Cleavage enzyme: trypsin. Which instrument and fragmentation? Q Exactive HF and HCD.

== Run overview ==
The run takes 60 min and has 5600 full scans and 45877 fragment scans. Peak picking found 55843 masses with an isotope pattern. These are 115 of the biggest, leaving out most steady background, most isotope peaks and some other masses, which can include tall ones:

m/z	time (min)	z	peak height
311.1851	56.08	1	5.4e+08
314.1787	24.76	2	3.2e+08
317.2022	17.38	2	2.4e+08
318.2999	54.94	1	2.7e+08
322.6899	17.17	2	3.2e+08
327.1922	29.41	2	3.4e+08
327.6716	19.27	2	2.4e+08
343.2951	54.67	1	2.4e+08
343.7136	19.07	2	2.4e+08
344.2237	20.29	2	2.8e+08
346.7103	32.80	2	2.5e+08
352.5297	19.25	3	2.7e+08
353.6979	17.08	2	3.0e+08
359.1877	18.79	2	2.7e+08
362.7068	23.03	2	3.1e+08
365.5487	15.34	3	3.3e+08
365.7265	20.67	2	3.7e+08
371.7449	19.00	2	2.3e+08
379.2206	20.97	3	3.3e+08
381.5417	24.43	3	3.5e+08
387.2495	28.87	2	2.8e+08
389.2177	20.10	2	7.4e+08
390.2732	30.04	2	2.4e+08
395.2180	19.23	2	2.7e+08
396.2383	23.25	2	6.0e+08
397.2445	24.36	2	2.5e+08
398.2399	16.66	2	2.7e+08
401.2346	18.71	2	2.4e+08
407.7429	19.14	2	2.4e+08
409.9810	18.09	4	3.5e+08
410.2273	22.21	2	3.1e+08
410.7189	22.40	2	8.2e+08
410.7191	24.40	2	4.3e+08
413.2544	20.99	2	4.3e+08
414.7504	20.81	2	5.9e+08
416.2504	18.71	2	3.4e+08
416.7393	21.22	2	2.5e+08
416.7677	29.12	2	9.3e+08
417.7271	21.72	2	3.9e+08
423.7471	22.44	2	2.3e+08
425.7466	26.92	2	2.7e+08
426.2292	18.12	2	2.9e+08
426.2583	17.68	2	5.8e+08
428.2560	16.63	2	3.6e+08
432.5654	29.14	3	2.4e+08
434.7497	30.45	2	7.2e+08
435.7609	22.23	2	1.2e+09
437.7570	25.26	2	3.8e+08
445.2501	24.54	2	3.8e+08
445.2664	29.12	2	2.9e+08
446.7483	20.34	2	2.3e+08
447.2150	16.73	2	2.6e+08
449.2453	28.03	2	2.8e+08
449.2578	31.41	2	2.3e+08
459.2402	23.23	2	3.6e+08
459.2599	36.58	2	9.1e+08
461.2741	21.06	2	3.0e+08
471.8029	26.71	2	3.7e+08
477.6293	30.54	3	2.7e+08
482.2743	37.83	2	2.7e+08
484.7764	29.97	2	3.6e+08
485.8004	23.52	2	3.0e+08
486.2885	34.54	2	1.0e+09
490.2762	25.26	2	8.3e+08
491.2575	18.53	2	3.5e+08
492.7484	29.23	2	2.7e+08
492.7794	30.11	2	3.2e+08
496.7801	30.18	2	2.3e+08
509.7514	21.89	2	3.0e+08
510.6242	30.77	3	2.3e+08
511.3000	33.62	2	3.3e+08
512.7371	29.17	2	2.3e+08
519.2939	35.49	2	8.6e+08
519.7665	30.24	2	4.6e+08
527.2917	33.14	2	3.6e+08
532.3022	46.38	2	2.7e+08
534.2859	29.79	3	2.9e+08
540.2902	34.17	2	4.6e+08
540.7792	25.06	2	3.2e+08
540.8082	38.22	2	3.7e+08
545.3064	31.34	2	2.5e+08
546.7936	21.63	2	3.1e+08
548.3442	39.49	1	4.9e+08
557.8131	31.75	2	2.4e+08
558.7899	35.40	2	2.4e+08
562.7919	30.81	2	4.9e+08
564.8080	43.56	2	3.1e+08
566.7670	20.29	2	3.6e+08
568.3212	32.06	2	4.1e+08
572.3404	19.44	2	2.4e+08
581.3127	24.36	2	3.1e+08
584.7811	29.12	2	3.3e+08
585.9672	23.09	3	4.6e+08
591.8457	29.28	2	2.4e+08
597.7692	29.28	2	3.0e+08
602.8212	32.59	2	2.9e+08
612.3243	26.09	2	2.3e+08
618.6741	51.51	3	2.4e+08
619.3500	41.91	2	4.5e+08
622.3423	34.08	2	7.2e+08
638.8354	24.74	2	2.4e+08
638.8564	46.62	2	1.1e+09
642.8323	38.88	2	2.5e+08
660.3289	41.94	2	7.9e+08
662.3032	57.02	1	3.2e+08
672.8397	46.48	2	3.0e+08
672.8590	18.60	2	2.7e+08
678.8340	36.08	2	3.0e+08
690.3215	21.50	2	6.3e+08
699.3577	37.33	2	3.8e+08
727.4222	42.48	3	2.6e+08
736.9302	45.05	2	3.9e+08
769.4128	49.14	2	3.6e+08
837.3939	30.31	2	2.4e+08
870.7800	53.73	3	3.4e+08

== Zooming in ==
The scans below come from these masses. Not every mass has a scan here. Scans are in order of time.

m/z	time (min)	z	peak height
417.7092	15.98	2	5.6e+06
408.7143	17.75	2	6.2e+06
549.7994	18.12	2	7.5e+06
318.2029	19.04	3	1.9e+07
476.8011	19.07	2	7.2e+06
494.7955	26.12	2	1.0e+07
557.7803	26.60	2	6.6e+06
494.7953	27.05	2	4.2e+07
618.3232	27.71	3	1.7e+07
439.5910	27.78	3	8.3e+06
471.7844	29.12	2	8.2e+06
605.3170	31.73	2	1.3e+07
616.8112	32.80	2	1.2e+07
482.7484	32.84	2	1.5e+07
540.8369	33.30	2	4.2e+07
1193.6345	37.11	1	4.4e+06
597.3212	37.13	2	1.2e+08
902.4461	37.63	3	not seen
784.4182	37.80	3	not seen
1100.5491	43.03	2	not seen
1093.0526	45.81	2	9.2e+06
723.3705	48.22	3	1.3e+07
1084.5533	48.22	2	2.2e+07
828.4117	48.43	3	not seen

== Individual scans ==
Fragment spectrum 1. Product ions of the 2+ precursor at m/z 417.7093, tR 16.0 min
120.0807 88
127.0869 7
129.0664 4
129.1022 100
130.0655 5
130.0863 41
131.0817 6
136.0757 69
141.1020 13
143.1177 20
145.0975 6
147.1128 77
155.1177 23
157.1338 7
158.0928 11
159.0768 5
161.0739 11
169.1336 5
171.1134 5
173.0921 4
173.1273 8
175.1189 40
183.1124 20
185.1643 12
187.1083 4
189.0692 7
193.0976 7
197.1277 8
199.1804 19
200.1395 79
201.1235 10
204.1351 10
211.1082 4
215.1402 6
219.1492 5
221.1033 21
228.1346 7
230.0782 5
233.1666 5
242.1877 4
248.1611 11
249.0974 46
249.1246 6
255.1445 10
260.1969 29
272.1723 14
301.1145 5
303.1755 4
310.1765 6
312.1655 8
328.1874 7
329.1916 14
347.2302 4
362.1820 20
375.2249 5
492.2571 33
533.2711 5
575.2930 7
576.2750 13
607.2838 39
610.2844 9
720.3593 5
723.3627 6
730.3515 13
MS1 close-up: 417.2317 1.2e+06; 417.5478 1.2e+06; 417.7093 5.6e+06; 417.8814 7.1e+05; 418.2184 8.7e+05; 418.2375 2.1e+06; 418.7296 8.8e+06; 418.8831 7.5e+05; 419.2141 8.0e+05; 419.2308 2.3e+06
Leading candidate: NIDYGPR - very strong, 99%
What each peak is:
y1+	175.1189
y2+	272.1723
y3+	329.1916
y4+	492.2571
y5+	607.2838
b2+	228.1346
y1-NH3+	158.0928
y2-NH3+	255.1445
y3-NH3+	312.1655
b2-NH3+	211.1082
a2+	200.1395
imm. Y	136.0757

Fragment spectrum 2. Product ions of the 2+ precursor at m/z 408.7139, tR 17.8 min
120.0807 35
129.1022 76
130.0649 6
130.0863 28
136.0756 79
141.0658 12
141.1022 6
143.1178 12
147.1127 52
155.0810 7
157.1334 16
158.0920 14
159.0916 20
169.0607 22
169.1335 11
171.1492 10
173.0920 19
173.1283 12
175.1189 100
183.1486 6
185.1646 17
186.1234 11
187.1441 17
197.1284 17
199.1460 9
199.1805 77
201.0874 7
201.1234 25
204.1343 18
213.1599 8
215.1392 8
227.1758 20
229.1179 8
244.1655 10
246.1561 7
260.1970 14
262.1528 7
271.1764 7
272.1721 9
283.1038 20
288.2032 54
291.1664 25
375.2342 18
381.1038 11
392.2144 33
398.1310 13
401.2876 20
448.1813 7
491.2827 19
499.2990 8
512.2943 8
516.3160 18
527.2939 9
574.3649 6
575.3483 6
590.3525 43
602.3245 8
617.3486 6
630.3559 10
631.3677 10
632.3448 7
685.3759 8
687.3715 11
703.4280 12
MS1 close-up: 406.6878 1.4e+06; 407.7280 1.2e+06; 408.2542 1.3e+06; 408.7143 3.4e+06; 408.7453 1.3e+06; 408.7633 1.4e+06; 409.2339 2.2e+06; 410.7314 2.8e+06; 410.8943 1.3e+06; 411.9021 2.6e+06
Leading candidate: EGNDLLR - very strong, 99%
What each peak is:
y1+	175.1189
y2+	288.2032
y3+	401.2876
y4+	516.3160
y5+	630.3559
y6+	687.3715
y1-NH3+	158.0920
y2-NH3+	271.1764
b2-H2O+	169.0607
b3-H2O+	283.1038
b4-H2O+	398.1310

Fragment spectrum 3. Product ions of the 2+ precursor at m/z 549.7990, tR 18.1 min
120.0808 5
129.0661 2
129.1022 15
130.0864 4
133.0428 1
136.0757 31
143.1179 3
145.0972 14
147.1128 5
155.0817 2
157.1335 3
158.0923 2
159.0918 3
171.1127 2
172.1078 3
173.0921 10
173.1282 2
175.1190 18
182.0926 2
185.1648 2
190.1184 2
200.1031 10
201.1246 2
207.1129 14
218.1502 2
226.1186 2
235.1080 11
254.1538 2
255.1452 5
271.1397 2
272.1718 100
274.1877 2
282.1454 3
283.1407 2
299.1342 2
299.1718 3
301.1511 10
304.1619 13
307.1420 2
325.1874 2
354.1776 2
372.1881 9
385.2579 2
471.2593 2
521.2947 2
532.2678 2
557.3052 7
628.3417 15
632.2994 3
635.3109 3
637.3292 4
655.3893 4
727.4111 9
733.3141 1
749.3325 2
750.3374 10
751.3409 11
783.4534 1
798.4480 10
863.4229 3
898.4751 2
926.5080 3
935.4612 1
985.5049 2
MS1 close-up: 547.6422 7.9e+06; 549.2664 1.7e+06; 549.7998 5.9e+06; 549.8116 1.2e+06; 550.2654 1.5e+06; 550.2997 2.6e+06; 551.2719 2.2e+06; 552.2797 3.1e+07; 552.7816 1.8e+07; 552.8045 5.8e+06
Leading candidate: TAQAVAGIDPR - very strong, 99%
What each peak is:
y1+	175.1190
y2+	272.1718
y5+	557.3052
y6+	628.3417
y7+	727.4111
y8+	798.4480
y9+	926.5080
b2+	173.0921
b3+	301.1511
b4+	372.1881
b5+	471.2593
y1-NH3+	158.0923
y2-NH3+	255.1452
b2-H2O+	155.0817
b3-H2O+	283.1407
b4-H2O+	354.1776
a2+	145.0972
int. AG	129.0661
int. AV-CO	143.1179
int. AV	171.1127
int. AQ-CO	172.1078
int. AQ	200.1031
int. AQA	271.1397
int. QAV	299.1718

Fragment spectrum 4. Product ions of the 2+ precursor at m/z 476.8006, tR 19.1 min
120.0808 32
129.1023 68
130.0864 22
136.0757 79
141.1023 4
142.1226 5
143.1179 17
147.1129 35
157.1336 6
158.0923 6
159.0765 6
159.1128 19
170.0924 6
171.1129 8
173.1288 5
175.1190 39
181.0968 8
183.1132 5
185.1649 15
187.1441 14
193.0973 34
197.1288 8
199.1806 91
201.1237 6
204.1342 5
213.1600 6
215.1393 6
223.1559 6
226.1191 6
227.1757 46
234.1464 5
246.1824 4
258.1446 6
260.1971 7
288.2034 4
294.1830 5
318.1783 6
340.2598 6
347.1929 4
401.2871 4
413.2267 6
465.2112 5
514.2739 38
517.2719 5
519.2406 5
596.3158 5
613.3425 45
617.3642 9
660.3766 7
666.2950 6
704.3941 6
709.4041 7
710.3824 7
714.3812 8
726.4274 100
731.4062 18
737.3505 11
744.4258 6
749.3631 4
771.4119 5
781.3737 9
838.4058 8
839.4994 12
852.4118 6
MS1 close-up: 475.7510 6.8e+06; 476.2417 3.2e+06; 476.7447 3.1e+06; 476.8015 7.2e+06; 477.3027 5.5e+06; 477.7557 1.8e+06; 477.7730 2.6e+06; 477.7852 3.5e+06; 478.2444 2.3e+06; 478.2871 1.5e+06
Leading candidate: IILVTTHR - very strong, 99%
What each peak is:
y1+	175.1190
y3+	413.2267
y4+	514.2739
y5+	613.3425
y6+	726.4274
b2+	227.1757
b3+	340.2598
y1-NH3+	158.0923
y5-NH3+	596.3158
y6-NH3+	709.4041
a2+	199.1806
int. VT-CO	173.1288
int. VT-H2O	183.1132
int. LV-CO	185.1649
int. VT	201.1237
int. LV	213.1600

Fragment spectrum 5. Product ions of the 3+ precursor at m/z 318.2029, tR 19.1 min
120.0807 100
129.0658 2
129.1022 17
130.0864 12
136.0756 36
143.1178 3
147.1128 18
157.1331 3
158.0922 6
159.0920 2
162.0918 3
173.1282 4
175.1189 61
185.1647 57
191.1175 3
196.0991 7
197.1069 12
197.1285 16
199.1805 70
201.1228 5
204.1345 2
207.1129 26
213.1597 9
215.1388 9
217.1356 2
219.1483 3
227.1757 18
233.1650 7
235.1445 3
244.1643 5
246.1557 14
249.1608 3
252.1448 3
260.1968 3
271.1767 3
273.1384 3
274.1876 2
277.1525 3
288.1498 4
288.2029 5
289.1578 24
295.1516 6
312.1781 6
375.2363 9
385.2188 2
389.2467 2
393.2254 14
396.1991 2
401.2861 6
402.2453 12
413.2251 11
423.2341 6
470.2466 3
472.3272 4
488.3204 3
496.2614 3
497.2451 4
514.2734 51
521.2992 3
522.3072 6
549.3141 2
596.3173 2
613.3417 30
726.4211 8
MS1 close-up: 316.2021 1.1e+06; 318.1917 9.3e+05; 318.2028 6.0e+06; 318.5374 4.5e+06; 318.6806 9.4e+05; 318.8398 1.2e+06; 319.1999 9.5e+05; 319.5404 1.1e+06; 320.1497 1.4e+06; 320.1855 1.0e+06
The same neutral mass as scan 4, at another charge and at about the same time. Recurring here: scan 4's b2+, y1+, y3+, y4+, y5+ and y6+.
Leading candidate: IILVTTHR - very strong, 99%
What each peak is:
y1+	175.1189
y2+	312.1781
y3+	413.2251
y4+	514.2734
y5+	613.3417
y6+	726.4211
b2+	227.1757
y1-NH3+	158.0922
y2-NH3+	295.1516
y3-NH3+	396.1991
y4-H2O+	496.2614
y4-NH3+	497.2451
y5-NH3+	596.3173
a2+	199.1805

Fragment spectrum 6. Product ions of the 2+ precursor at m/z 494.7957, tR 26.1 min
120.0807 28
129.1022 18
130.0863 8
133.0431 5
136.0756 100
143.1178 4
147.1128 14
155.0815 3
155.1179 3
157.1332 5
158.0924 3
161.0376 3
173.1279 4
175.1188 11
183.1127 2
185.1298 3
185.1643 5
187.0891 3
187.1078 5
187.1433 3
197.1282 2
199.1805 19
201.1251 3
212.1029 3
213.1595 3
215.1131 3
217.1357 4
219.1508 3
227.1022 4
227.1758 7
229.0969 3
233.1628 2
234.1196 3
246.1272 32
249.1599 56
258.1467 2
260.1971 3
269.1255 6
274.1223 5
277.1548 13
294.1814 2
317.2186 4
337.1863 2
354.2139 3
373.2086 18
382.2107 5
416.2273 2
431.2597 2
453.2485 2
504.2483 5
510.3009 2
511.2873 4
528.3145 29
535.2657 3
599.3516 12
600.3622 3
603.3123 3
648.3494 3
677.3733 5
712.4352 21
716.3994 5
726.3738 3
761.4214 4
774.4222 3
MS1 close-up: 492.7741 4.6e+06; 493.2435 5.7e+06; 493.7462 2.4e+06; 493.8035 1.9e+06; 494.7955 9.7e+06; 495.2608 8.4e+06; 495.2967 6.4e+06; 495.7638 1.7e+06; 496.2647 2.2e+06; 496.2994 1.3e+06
Leading candidate: YILAPNGLK - very strong, 99%
What each peak is:
y1+	147.1128
y2+	260.1971
y3+	317.2186
y4+	431.2597
y5+	528.3145
y6+	599.3516
y7+	712.4352
b2+	277.1548
y1-H2O+	129.1022
y1-NH3+	130.0863
y5-NH3+	511.2873
a2+	249.1599
int. LA-CO	157.1332
int. LA	185.1298
int. IL-CO	199.1805
int. PN	212.1029
int. IL	227.1758
int. PNG	269.1255
int. PNGL	382.2107
imm. Y	136.0756

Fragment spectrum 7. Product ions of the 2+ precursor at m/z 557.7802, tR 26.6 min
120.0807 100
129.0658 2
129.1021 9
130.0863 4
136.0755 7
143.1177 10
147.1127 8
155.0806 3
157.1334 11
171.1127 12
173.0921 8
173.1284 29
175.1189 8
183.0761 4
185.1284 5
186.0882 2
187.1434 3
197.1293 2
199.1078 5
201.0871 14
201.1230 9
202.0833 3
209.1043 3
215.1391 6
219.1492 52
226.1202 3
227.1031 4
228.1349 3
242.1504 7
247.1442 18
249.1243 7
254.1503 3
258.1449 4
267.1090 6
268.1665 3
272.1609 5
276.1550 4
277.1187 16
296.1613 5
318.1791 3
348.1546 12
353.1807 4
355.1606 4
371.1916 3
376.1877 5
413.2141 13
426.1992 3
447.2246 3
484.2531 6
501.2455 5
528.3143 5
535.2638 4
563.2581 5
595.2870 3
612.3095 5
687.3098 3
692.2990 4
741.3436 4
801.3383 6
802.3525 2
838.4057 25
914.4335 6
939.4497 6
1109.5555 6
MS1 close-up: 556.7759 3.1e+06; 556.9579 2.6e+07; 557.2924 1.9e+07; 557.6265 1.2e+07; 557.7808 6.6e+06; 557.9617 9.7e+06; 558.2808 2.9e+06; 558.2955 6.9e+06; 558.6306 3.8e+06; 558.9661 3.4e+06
Leading candidate: SILNADYYR - moderate, 65%; anything else - very weak, 35%
What each peak is:
y1+	175.1189
y3+	501.2455
y5+	687.3098
y7+	914.4335
b2+	201.1230
a2+	173.1284
imm. Y	136.0755
Probably co-isolated: VFEAIGLTPEQAHEK, charge 3, m/z 556.96; its peaks: y1+ 147.1127, b2+ 247.1442, y2+ 276.1550, b3+ 376.1877, y3+ 413.2141, b4+ 447.2246, y4+ 484.2531, y5+ 612.3095, y7+ 838.4057, y8+ 939.4497, y10+ 1109.5555

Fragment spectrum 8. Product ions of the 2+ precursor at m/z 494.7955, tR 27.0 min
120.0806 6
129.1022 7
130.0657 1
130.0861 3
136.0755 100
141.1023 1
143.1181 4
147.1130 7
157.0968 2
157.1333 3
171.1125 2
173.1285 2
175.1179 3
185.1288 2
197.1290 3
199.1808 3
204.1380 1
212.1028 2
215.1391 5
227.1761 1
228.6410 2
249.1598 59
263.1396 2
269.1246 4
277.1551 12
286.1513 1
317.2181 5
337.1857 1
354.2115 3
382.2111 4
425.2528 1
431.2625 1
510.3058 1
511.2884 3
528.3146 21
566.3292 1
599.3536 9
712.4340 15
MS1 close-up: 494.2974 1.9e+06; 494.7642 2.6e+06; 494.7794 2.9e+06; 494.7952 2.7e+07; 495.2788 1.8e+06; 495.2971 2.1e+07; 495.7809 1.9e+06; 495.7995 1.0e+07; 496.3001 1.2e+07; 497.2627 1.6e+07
The same precursor as scan 6. The peaks in common include scan 6's b2+, y1+, y3+, y4+, y5+, y6+ and y7+.
Leading candidate: YILAPNGLK - very strong, 99%
What each peak is:
y1+	147.1130
y3+	317.2181
y4+	431.2625
y5+	528.3146
y6+	599.3536
y7+	712.4340
b2+	277.1551
y1-H2O+	129.1022
y1-NH3+	130.0861
y5-NH3+	511.2884
a2+	249.1598
int. GL-CO	143.1181
int. LA-CO	157.1333
int. GL	171.1125
int. LA	185.1288
int. IL-CO	199.1808
int. PN	212.1028
int. IL	227.1761
int. PNG	269.1246
int. PNGL	382.2111
imm. Y	136.0755

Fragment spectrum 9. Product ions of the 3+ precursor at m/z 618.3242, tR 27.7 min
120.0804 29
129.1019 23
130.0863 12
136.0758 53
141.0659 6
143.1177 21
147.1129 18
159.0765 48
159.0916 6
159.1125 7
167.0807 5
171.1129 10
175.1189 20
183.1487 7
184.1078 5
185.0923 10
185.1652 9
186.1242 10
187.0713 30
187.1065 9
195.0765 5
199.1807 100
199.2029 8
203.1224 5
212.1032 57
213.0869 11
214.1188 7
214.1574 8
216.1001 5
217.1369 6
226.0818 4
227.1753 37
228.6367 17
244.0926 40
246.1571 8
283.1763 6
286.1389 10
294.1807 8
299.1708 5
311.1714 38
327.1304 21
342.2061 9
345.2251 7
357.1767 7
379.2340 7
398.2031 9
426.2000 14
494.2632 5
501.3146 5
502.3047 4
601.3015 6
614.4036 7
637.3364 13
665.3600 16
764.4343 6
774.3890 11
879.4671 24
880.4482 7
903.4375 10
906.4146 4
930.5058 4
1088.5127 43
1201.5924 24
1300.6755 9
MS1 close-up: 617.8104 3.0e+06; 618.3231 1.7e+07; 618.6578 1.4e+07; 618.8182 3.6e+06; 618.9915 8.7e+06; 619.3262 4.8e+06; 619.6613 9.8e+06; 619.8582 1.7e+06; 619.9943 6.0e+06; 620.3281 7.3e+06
Leading candidate: ILDPNVIGQEHYEVAR - very strong, 99%
What each peak is:
y1+	175.1189
y2+	246.1571
y3+	345.2251
y5+	637.3364
y6+	774.3890
y7+	903.4375
y9+	1088.5127
y10+	1201.5924
y10++	601.3015
y11+	1300.6755
b2+	227.1753
b3+	342.2061
a2+	199.1807
int. IGQ	299.1708
int. PNV	311.1714
int. DPN	327.1304
int. DPNV	426.2000
imm. Y	136.0758

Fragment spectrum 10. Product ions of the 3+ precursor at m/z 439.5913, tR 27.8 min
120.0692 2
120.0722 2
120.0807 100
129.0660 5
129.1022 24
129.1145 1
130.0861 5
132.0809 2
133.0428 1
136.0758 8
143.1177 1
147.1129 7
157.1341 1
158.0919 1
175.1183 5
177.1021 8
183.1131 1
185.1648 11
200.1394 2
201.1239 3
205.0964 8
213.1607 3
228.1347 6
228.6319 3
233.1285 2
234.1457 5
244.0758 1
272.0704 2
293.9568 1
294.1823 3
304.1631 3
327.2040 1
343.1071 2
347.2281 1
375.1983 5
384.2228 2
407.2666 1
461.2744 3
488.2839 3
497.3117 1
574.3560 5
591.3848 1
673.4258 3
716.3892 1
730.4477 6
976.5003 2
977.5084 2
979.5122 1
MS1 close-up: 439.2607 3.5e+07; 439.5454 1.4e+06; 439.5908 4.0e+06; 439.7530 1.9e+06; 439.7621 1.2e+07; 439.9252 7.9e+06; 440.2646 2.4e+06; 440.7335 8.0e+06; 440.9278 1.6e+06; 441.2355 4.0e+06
Leading candidate: VIKPYLDLAER - strong, 90%
What each peak is:
y1+	175.1183
y2+	304.1631
y3+	375.1983
y4+	488.2839
y6+	716.3892
y8+	976.5003
b2+	213.1607
y1-NH3+	158.0919
a2+	185.1648
imm. R	129.1145
imm. Y	136.0758
y8+ isotope	977.5084
Probably co-isolated: FGVINISK, charge 2, m/z 439.26; its peaks: y1+ 147.1129, b2+ 205.0964, y2+ 234.1457, y3+ 347.2281, y4+ 461.2744, y5+ 574.3560, y6+ 673.4258, y7+ 730.4477

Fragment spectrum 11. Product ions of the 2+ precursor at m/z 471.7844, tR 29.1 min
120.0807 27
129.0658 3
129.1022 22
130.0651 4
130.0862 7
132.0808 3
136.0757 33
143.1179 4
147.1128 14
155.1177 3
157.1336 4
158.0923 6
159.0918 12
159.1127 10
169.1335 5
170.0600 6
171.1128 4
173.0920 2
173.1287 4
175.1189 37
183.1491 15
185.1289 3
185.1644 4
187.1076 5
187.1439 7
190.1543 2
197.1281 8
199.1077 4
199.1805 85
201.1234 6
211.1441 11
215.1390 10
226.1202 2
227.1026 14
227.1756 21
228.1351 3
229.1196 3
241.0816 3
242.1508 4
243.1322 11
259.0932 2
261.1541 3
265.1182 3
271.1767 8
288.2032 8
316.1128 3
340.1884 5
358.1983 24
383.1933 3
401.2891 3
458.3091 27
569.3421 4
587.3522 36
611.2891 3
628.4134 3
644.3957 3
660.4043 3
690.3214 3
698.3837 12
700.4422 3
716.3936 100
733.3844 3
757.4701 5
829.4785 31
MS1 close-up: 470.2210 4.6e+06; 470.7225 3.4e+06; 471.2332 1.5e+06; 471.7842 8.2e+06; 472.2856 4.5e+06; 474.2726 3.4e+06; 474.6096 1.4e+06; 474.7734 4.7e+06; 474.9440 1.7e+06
Leading candidate: LLEEGLLR - very strong, 99%
What each peak is:
y1+	175.1189
y2+	288.2032
y3+	401.2891
y4+	458.3091
y5+	587.3522
y6+	716.3936
y7+	829.4785
b2+	227.1756
y1-NH3+	158.0923
y2-NH3+	271.1767
y5-H2O+	569.3421
y6-H2O+	698.3837
a2+	199.1805
int. GL-CO	143.1179
int. GL	171.1128
int. LE-CO	215.1390
int. EE-H2O	241.0816
int. LE	243.1322
int. EE	259.0932
int. EEG	316.1128

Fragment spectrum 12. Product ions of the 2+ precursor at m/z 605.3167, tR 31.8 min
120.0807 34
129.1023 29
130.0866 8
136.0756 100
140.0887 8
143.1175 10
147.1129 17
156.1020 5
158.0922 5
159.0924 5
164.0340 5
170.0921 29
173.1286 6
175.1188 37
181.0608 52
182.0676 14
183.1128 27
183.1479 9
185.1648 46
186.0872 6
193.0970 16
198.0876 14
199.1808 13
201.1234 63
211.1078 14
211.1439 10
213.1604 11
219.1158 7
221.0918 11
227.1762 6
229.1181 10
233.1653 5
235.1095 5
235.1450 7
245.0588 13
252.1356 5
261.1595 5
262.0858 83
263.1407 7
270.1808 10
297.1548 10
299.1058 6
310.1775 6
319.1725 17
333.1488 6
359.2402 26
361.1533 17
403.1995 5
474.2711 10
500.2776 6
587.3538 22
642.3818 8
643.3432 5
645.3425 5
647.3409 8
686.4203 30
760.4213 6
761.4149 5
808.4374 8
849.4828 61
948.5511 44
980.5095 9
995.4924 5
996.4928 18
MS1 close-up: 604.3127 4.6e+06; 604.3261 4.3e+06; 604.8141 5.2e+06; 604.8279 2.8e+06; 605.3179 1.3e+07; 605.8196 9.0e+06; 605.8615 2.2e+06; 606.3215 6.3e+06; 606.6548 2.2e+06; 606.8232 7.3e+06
Leading candidate: NM(+15.99)VYVLDAIR - very strong, 99%
What each peak is:
y1+	175.1188
y3+	359.2402
y4+	474.2711
y5+	587.3538
y6+	686.4203
y7+	849.4828
y8+	948.5511
b2+	262.0858
b3+	361.1533
y1-NH3+	158.0922
b2-CH4SO+	198.0876
b2-NH3+	245.0588
b3-CH4SO+	297.1548
int. VL-CO	185.1648
int. LD-CO	201.1234
int. VL	213.1604
int. LD	229.1181
int. VY-CO	235.1450
int. VY	263.1407
imm. Y	136.0756

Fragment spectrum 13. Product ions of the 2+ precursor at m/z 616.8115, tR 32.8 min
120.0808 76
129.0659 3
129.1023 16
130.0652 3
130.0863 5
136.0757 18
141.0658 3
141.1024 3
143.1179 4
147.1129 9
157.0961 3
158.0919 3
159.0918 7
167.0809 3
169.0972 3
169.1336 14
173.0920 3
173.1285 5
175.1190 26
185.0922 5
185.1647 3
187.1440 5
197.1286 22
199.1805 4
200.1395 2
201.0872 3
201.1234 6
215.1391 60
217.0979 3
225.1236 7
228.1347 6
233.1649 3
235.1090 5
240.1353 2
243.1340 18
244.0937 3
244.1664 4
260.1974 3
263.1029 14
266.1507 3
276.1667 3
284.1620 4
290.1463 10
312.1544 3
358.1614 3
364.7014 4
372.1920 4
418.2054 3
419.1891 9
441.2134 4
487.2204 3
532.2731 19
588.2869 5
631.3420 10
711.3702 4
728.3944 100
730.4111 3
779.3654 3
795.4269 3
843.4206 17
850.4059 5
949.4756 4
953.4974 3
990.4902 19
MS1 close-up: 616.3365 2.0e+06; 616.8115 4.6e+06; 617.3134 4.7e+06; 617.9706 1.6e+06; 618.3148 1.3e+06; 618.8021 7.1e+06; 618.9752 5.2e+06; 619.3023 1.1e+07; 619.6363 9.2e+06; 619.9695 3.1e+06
Leading candidate: ELFDPVIEDR - very strong, 99%
What each peak is:
y1+	175.1190
y2+	290.1463
y3+	419.1891
y4+	532.2731
y5+	631.3420
y6+	728.3944
y6++	364.7014
y7+	843.4206
y8+	990.4902
b2+	243.1340
y1-NH3+	158.0919
y6-NH3+	711.3702
b2-H2O+	225.1236
b3-H2O+	372.1920
b4-H2O+	487.2204
a2+	215.1391
int. PV-CO	169.1336
int. PV	197.1286
int. FD-CO	235.1090
int. FD	263.1029
int. DPV	312.1544
int. IED	358.1614
imm. F	120.0808

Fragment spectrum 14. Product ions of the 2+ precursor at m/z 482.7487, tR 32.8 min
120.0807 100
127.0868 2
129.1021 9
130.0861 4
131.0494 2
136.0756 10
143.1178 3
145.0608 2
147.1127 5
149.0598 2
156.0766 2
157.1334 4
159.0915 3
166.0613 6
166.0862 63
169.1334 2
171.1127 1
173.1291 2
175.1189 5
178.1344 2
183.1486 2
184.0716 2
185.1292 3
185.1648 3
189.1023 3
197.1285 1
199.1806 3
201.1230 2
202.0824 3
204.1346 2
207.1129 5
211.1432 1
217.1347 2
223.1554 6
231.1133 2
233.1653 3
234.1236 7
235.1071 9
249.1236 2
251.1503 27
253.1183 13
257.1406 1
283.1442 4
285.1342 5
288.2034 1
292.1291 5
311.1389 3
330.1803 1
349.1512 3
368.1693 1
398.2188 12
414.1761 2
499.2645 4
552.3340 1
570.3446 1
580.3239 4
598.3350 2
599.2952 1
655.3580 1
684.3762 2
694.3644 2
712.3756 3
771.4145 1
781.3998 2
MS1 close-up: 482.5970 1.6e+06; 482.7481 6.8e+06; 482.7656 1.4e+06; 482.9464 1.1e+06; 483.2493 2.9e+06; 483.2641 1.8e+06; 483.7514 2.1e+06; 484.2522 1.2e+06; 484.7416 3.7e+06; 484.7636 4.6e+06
Leading candidate: LHFTVGGSF - very strong, 99%
What each peak is:
y1+	166.0862
y2+	253.1183
b2+	251.1503
b3+	398.2188
b4+	499.2645
b5+	598.3350
b6+	655.3580
b7+	712.3756
y2-H2O+	235.1071
y3-H2O+	292.1291
y4-H2O+	349.1512
b5-H2O+	580.3239
b7-H2O+	694.3644
b8-H2O+	781.3998
a2+	223.1554
int. GS	145.0608
int. TV-CO	173.1291
int. GGS-H2O	184.0716
int. TV	201.1230
int. GGS	202.0824
int. FT-H2O	231.1133
int. FT	249.1236
int. HF-CO	257.1406
int. HF	285.1342
imm. F	120.0807

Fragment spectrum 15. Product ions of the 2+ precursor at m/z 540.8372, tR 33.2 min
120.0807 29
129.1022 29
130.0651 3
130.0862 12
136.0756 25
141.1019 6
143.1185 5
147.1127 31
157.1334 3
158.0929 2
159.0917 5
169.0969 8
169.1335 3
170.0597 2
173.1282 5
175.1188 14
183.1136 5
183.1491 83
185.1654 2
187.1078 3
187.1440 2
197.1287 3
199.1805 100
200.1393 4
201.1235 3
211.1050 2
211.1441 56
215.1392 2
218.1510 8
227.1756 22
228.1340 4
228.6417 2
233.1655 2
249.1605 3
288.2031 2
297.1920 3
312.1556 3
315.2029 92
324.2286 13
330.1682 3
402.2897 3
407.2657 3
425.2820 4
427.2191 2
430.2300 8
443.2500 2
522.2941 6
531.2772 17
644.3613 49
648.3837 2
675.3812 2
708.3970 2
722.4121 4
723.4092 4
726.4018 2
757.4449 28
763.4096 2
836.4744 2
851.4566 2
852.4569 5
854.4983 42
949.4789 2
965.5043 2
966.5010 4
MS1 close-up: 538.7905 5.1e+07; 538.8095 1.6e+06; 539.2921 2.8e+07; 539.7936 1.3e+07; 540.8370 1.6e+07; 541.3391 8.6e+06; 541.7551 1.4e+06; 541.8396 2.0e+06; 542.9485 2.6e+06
Leading candidate: IIPLLTDPAK - very strong, 99%
What each peak is:
y1+	147.1127
y2+	218.1510
y3+	315.2029
y4+	430.2300
y5+	531.2772
y6+	644.3613
y7+	757.4449
y8+	854.4983
b2+	227.1756
b3+	324.2286
y1-H2O+	129.1022
y1-NH3+	130.0862
y2-H2O+	200.1393
y2-NH3+	201.1235
y3-H2O+	297.1920
a2+	199.1805
int. PA-CO	141.1019
int. PA	169.0969
int. IP-CO	183.1491
int. LT-CO	187.1440
int. LT-H2O	197.1287
int. IP	211.1441
int. LT	215.1392
int. LTD-H2O	312.1556
int. LTD	330.1682
int. LTDP	427.2191
int. LLTD	443.2500

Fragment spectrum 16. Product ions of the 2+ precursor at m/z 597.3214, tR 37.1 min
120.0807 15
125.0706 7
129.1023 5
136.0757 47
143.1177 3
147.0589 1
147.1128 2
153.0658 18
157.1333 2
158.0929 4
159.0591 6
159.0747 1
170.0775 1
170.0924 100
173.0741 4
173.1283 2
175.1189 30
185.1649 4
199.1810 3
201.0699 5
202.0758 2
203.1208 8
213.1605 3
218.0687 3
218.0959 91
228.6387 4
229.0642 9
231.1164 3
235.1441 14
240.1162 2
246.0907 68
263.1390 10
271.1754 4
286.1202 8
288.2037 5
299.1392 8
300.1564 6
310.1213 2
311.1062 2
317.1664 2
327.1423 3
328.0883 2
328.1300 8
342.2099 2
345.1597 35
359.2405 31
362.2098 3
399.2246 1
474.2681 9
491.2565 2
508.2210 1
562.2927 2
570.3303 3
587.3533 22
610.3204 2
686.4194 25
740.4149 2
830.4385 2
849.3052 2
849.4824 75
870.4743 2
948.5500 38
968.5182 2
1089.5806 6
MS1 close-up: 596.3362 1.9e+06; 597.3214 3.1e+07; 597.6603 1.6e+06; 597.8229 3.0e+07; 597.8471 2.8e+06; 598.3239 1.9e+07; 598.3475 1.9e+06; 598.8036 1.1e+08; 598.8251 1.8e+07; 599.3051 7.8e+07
Relative to scan 12, this peptide measures about 15.99 Da lighter. The peaks in common include that scan's y1+, y3+, y4+, y5+, y6+, y7+ and y8+. Moved by the same mass: that scan's b2+ to 246.0907, b3+ to 345.1597.
Leading candidate: NMVYVLDAIR - very strong, 99%
What each peak is:
y1+	175.1189
y2+	288.2037
y3+	359.2405
y4+	474.2681
y5+	587.3533
y6+	686.4194
y7+	849.4824
y8+	948.5500
b2+	246.0907
b3+	345.1597
b4+	508.2210
y1-NH3+	158.0929
y2-NH3+	271.1754
y3-NH3+	342.2099
y5-NH3+	570.3303
b2-NH3+	229.0642
b3-NH3+	328.1300
a2+	218.0959
a3+	317.1664
int. VL-CO	185.1649
int. MV-CO	203.1208
int. VL	213.1605
int. MV	231.1164
int. VY-CO	235.1441
int. VY	263.1390
int. LDA	300.1564
int. VYV	362.2098
int. VLDA	399.2246
imm. Y	136.0757

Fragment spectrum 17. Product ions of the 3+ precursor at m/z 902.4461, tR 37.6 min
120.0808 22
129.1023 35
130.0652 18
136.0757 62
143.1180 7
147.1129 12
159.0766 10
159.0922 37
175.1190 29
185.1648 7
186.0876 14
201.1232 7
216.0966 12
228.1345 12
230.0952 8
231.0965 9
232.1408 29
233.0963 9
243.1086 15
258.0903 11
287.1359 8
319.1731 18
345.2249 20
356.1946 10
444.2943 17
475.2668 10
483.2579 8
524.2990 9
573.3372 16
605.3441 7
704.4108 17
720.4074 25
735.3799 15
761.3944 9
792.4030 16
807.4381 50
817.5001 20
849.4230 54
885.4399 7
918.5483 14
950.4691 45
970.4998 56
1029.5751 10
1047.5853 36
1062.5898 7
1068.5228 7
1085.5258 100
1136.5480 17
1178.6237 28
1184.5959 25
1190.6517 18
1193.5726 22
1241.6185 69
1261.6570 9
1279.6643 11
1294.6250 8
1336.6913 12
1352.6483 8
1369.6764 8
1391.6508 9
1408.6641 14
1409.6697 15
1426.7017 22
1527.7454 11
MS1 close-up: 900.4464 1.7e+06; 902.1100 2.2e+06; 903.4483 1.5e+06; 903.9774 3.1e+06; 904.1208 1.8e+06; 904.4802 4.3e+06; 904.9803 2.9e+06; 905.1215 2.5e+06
Leading candidate: INQYNTSVYLVNTGWTGGPYGVGSR via the M+2 peak - very strong, 98%
What each peak is:
y1+	175.1190
y3+	319.1731
y5+	475.2668
y7+	735.3799
y8+	792.4030
y9+	849.4230
y10+	950.4691
y11+	1136.5480
y12+	1193.5726
y13+	1294.6250
y14+	1408.6641
b2+	228.1345
b3+	356.1946
y14-NH3+	1391.6508
int. TGG	216.0966
imm. Y	136.0757
imm. W	159.0922
y14+ isotope	1409.6697

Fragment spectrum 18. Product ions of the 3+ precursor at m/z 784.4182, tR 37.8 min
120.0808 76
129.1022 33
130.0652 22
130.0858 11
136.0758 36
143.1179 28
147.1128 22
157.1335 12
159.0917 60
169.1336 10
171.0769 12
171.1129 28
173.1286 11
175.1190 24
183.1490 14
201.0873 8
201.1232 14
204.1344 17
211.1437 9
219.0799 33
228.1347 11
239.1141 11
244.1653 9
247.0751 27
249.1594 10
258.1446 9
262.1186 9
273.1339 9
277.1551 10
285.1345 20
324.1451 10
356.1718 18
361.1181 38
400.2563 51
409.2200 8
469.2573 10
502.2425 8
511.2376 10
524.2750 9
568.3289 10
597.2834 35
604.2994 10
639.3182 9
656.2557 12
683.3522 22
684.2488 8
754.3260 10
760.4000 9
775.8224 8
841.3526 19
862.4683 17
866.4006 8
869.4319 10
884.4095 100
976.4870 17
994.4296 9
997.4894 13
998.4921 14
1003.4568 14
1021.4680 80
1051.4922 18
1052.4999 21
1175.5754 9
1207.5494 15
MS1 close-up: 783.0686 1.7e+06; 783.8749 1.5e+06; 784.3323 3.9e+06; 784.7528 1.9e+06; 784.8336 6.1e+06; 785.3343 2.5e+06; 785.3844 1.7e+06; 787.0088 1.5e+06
Leading candidate: VAETAMALHTGADEIDIVIPVGK via the M+1 peak - weak, 60%; anything else - weak, 40%
What each peak is:
y1+	147.1128
y2+	204.1344
y4+	400.2563
b2+	171.1129
y1-H2O+	129.1022
y1-NH3+	130.0858
a2+	143.1179

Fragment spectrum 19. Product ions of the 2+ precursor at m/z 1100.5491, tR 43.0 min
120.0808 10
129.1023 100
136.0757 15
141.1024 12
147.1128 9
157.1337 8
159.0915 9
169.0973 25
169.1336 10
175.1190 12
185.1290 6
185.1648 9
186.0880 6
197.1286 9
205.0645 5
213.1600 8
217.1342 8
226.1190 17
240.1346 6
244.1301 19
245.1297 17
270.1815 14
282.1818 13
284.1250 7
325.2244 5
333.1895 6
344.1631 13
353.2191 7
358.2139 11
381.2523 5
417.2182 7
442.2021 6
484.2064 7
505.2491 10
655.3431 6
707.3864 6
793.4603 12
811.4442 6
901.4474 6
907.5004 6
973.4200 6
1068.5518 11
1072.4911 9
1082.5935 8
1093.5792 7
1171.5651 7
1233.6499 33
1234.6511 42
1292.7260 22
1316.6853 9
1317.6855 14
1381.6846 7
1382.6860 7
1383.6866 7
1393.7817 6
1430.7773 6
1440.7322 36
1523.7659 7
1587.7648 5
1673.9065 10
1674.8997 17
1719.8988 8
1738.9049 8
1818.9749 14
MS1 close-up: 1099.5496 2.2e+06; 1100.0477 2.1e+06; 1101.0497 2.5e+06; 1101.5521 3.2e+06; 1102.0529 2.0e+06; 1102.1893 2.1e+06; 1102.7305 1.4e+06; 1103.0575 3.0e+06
Leading candidate: LVGM(+15.99)PVM(+15.99)PSYWSLGFQLSR - very strong, 99%
What each peak is:
y1+	175.1190
y6+	707.3864
y8+	907.5004
y9+	1093.5792
y12+	1440.7322
y13+	1587.7648
b2+	213.1600
b3+	270.1815
b4+	417.2182
y13-CH4SO+	1523.7659
y15-CH4SO+	1719.8988
b4-CH4SO+	353.2191
a2+	185.1648
precursor-CH4SO++	1068.5518
imm. F	120.0808
imm. Y	136.0757
imm. W	159.0915

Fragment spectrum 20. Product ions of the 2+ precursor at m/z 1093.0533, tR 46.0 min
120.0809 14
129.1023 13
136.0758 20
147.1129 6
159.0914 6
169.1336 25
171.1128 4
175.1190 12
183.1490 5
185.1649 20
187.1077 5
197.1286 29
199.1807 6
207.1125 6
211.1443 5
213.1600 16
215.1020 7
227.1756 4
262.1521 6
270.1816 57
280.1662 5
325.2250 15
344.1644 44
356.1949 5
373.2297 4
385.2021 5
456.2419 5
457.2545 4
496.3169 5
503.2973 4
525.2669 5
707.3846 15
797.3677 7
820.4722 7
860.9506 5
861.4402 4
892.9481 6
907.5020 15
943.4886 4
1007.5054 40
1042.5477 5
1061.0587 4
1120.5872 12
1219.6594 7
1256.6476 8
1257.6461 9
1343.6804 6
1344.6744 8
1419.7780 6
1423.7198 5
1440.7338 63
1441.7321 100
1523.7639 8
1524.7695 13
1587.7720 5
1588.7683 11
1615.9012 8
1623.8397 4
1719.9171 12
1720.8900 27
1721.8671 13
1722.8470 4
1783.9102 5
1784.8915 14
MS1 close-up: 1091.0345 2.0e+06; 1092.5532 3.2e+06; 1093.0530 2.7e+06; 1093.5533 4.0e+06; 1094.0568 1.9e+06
Leading candidate: LVGMPVM(+15.99)PSYWSLGFQLSR via the M+1 peak - very strong, 99%
What each peak is:
y1+	175.1190
y2+	262.1521
y4+	503.2973
y6+	707.3846
y7+	820.4722
y8+	907.5020
y10+	1256.6476
y11+	1343.6804
y12+	1440.7338
y13+	1587.7720
y15+	1783.9102
b2+	213.1600
b3+	270.1816
y12-NH3+	1423.7198
y13-CH4SO+	1523.7639
a2+	185.1649
int. PVM(+15.99)	344.1644
imm. F	120.0809
imm. Y	136.0758
imm. W	159.0914
y10+ isotope	1257.6461
y11+ isotope	1344.6744
y12+ isotope	1441.7321
y13-CH4SO+ isotope	1524.7695
y13+ isotope	1588.7683

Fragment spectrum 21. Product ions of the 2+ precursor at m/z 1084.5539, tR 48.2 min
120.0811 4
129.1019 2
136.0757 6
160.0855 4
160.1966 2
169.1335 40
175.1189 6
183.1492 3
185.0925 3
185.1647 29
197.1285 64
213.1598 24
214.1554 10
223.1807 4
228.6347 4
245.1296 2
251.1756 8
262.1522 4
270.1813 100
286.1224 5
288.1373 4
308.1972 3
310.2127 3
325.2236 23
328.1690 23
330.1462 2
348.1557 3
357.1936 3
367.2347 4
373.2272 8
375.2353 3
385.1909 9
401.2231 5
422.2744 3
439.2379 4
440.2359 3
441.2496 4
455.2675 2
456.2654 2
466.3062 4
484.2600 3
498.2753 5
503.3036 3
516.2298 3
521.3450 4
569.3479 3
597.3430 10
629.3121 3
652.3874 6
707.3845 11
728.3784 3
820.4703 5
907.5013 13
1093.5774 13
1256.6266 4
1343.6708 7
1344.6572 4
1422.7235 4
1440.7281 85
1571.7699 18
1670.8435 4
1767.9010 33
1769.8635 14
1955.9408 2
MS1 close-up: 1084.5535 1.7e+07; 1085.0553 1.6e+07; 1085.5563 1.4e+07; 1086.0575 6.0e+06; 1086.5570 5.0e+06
Against scan 19, this peptide measures about 31.99 Da lighter. The peaks in common include scan 19's b2+, b3+, y1+, y6+, y8+, y9+ and y12+.
Leading candidate: LVGMPVMPSYWSLGFQLSR - very strong, 99%
What each peak is:
y1+	175.1189
y2+	262.1522
y3+	375.2353
y6+	707.3845
y7+	820.4703
y8+	907.5013
y9+	1093.5774
y10+	1256.6266
y11+	1343.6708
y12+	1440.7281
y13+	1571.7699
y14+	1670.8435
y15+	1767.9010
y17+	1955.9408
b2+	213.1598
b3+	270.1813
b4+	401.2231
b5+	498.2753
b6+	597.3430
b7+	728.3784
y12-H2O+	1422.7235
a2+	185.1647
a4+	373.2272
a6+	569.3479
int. PV-CO	169.1335
int. PS	185.0925
int. PV	197.1285
int. GMP	286.1224
int. VGM	288.1373
int. MPV	328.1690
int. PSY-H2O	330.1462
int. PSY	348.1557
int. VGMP	385.1909
imm. F	120.0811
imm. Y	136.0757

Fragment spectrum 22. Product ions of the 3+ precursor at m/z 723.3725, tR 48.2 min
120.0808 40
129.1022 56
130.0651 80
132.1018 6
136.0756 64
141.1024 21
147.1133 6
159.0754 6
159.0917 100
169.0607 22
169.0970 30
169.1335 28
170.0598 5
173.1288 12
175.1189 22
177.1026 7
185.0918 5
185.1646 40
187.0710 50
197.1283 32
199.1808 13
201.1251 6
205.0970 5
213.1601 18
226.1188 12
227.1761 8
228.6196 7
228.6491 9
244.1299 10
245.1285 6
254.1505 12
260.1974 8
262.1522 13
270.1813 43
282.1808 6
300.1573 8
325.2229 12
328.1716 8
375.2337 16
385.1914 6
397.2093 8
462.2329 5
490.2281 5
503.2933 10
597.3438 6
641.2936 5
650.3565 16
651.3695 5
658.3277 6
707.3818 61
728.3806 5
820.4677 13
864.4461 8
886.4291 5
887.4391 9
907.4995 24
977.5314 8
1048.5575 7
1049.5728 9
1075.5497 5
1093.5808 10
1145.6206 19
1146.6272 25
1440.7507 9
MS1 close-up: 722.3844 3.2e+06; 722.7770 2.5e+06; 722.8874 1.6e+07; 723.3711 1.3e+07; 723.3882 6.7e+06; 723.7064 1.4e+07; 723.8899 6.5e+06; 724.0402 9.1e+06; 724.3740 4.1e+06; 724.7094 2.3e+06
The same neutral mass as scan 21, in a different charge state and at about the same time. The peaks in common include that scan's b7+, y1+, y2+, y3+, y6+, y7+, y8+ and y9+.
Leading candidate: LVGMPVMPSYWSLGFQLSR - very strong, 99%
What each peak is:
y1+	175.1189
y2+	262.1522
y3+	375.2337
y4+	503.2933
y5+	650.3565
y6+	707.3818
y7+	820.4677
y8+	907.4995
y9+	1093.5808
b2+	213.1601
b3+	270.1813
b6+	597.3438
b7+	728.3806
a2+	185.1646
int. PV-CO	169.1335
int. SL-CO	173.1288
int. GF-CO	177.1026
int. PS	185.0918
int. PV	197.1283
int. SL	201.1251
int. GF	205.0970
int. MPV	328.1716
int. VGMP	385.1914
imm. F	120.0808
imm. Y	136.0756
imm. W	159.0917

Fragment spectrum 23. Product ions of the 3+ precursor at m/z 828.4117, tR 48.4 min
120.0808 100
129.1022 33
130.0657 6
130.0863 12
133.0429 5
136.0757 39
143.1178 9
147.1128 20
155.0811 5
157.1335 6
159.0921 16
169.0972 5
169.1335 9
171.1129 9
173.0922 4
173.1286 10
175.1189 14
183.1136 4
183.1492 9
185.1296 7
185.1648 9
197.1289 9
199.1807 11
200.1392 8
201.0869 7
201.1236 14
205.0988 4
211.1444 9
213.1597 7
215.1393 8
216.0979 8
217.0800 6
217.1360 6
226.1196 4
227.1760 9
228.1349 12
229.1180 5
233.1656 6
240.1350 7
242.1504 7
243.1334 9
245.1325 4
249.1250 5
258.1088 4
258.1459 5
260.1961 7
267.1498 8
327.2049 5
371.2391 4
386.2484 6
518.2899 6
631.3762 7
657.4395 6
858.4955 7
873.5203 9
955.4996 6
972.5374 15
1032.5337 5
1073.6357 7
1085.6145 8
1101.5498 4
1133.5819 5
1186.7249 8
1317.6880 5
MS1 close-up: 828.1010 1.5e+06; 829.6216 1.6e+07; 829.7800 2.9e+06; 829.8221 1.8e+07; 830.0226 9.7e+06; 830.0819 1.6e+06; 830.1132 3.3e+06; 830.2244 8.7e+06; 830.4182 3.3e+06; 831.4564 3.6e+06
Leading candidate: EKETVTMDTDTFINNLLEEIK - strong, 90%
What each peak is:
y1+	147.1128
y2+	260.1961
y4+	518.2899
y5+	631.3762
y7+	858.4955
y8+	972.5374
y9+	1085.6145
b2+	258.1459
y1-H2O+	129.1022
y1-NH3+	130.0863
y8-NH3+	955.4996
b2-H2O+	240.1350
imm. F	120.0808

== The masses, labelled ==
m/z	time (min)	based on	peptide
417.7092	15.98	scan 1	NIDYGPR
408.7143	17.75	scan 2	EGNDLLR
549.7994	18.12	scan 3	TAQAVAGIDPR
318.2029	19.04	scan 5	IILVTTHR
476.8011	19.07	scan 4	IILVTTHR
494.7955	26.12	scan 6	YILAPNGLK
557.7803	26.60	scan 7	SILNADYYR (uncertain)
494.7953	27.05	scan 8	YILAPNGLK
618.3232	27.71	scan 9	ILDPNVIGQEHYEVAR
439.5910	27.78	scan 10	VIKPYLDLAER
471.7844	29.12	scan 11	LLEEGLLR
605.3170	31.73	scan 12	NM(+15.99)VYVLDAIR
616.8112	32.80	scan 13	ELFDPVIEDR
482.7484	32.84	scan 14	LHFTVGGSF
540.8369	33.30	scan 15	IIPLLTDPAK
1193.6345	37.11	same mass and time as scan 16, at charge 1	NMVYVLDAIR
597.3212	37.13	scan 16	NMVYVLDAIR
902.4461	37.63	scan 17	INQYNTSVYLVNTGWTGGPYGVGSR via the M+2 peak
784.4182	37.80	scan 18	VAETAMALHTGADEIDIVIPVGK via the M+1 peak (uncertain)
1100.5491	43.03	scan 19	LVGM(+15.99)PVM(+15.99)PSYWSLGFQLSR
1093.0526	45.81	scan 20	LVGMPVM(+15.99)PSYWSLGFQLSR via the M+1 peak
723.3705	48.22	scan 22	LVGMPVMPSYWSLGFQLSR
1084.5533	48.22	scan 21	LVGMPVMPSYWSLGFQLSR
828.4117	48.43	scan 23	EKETVTMDTDTFINNLLEEIK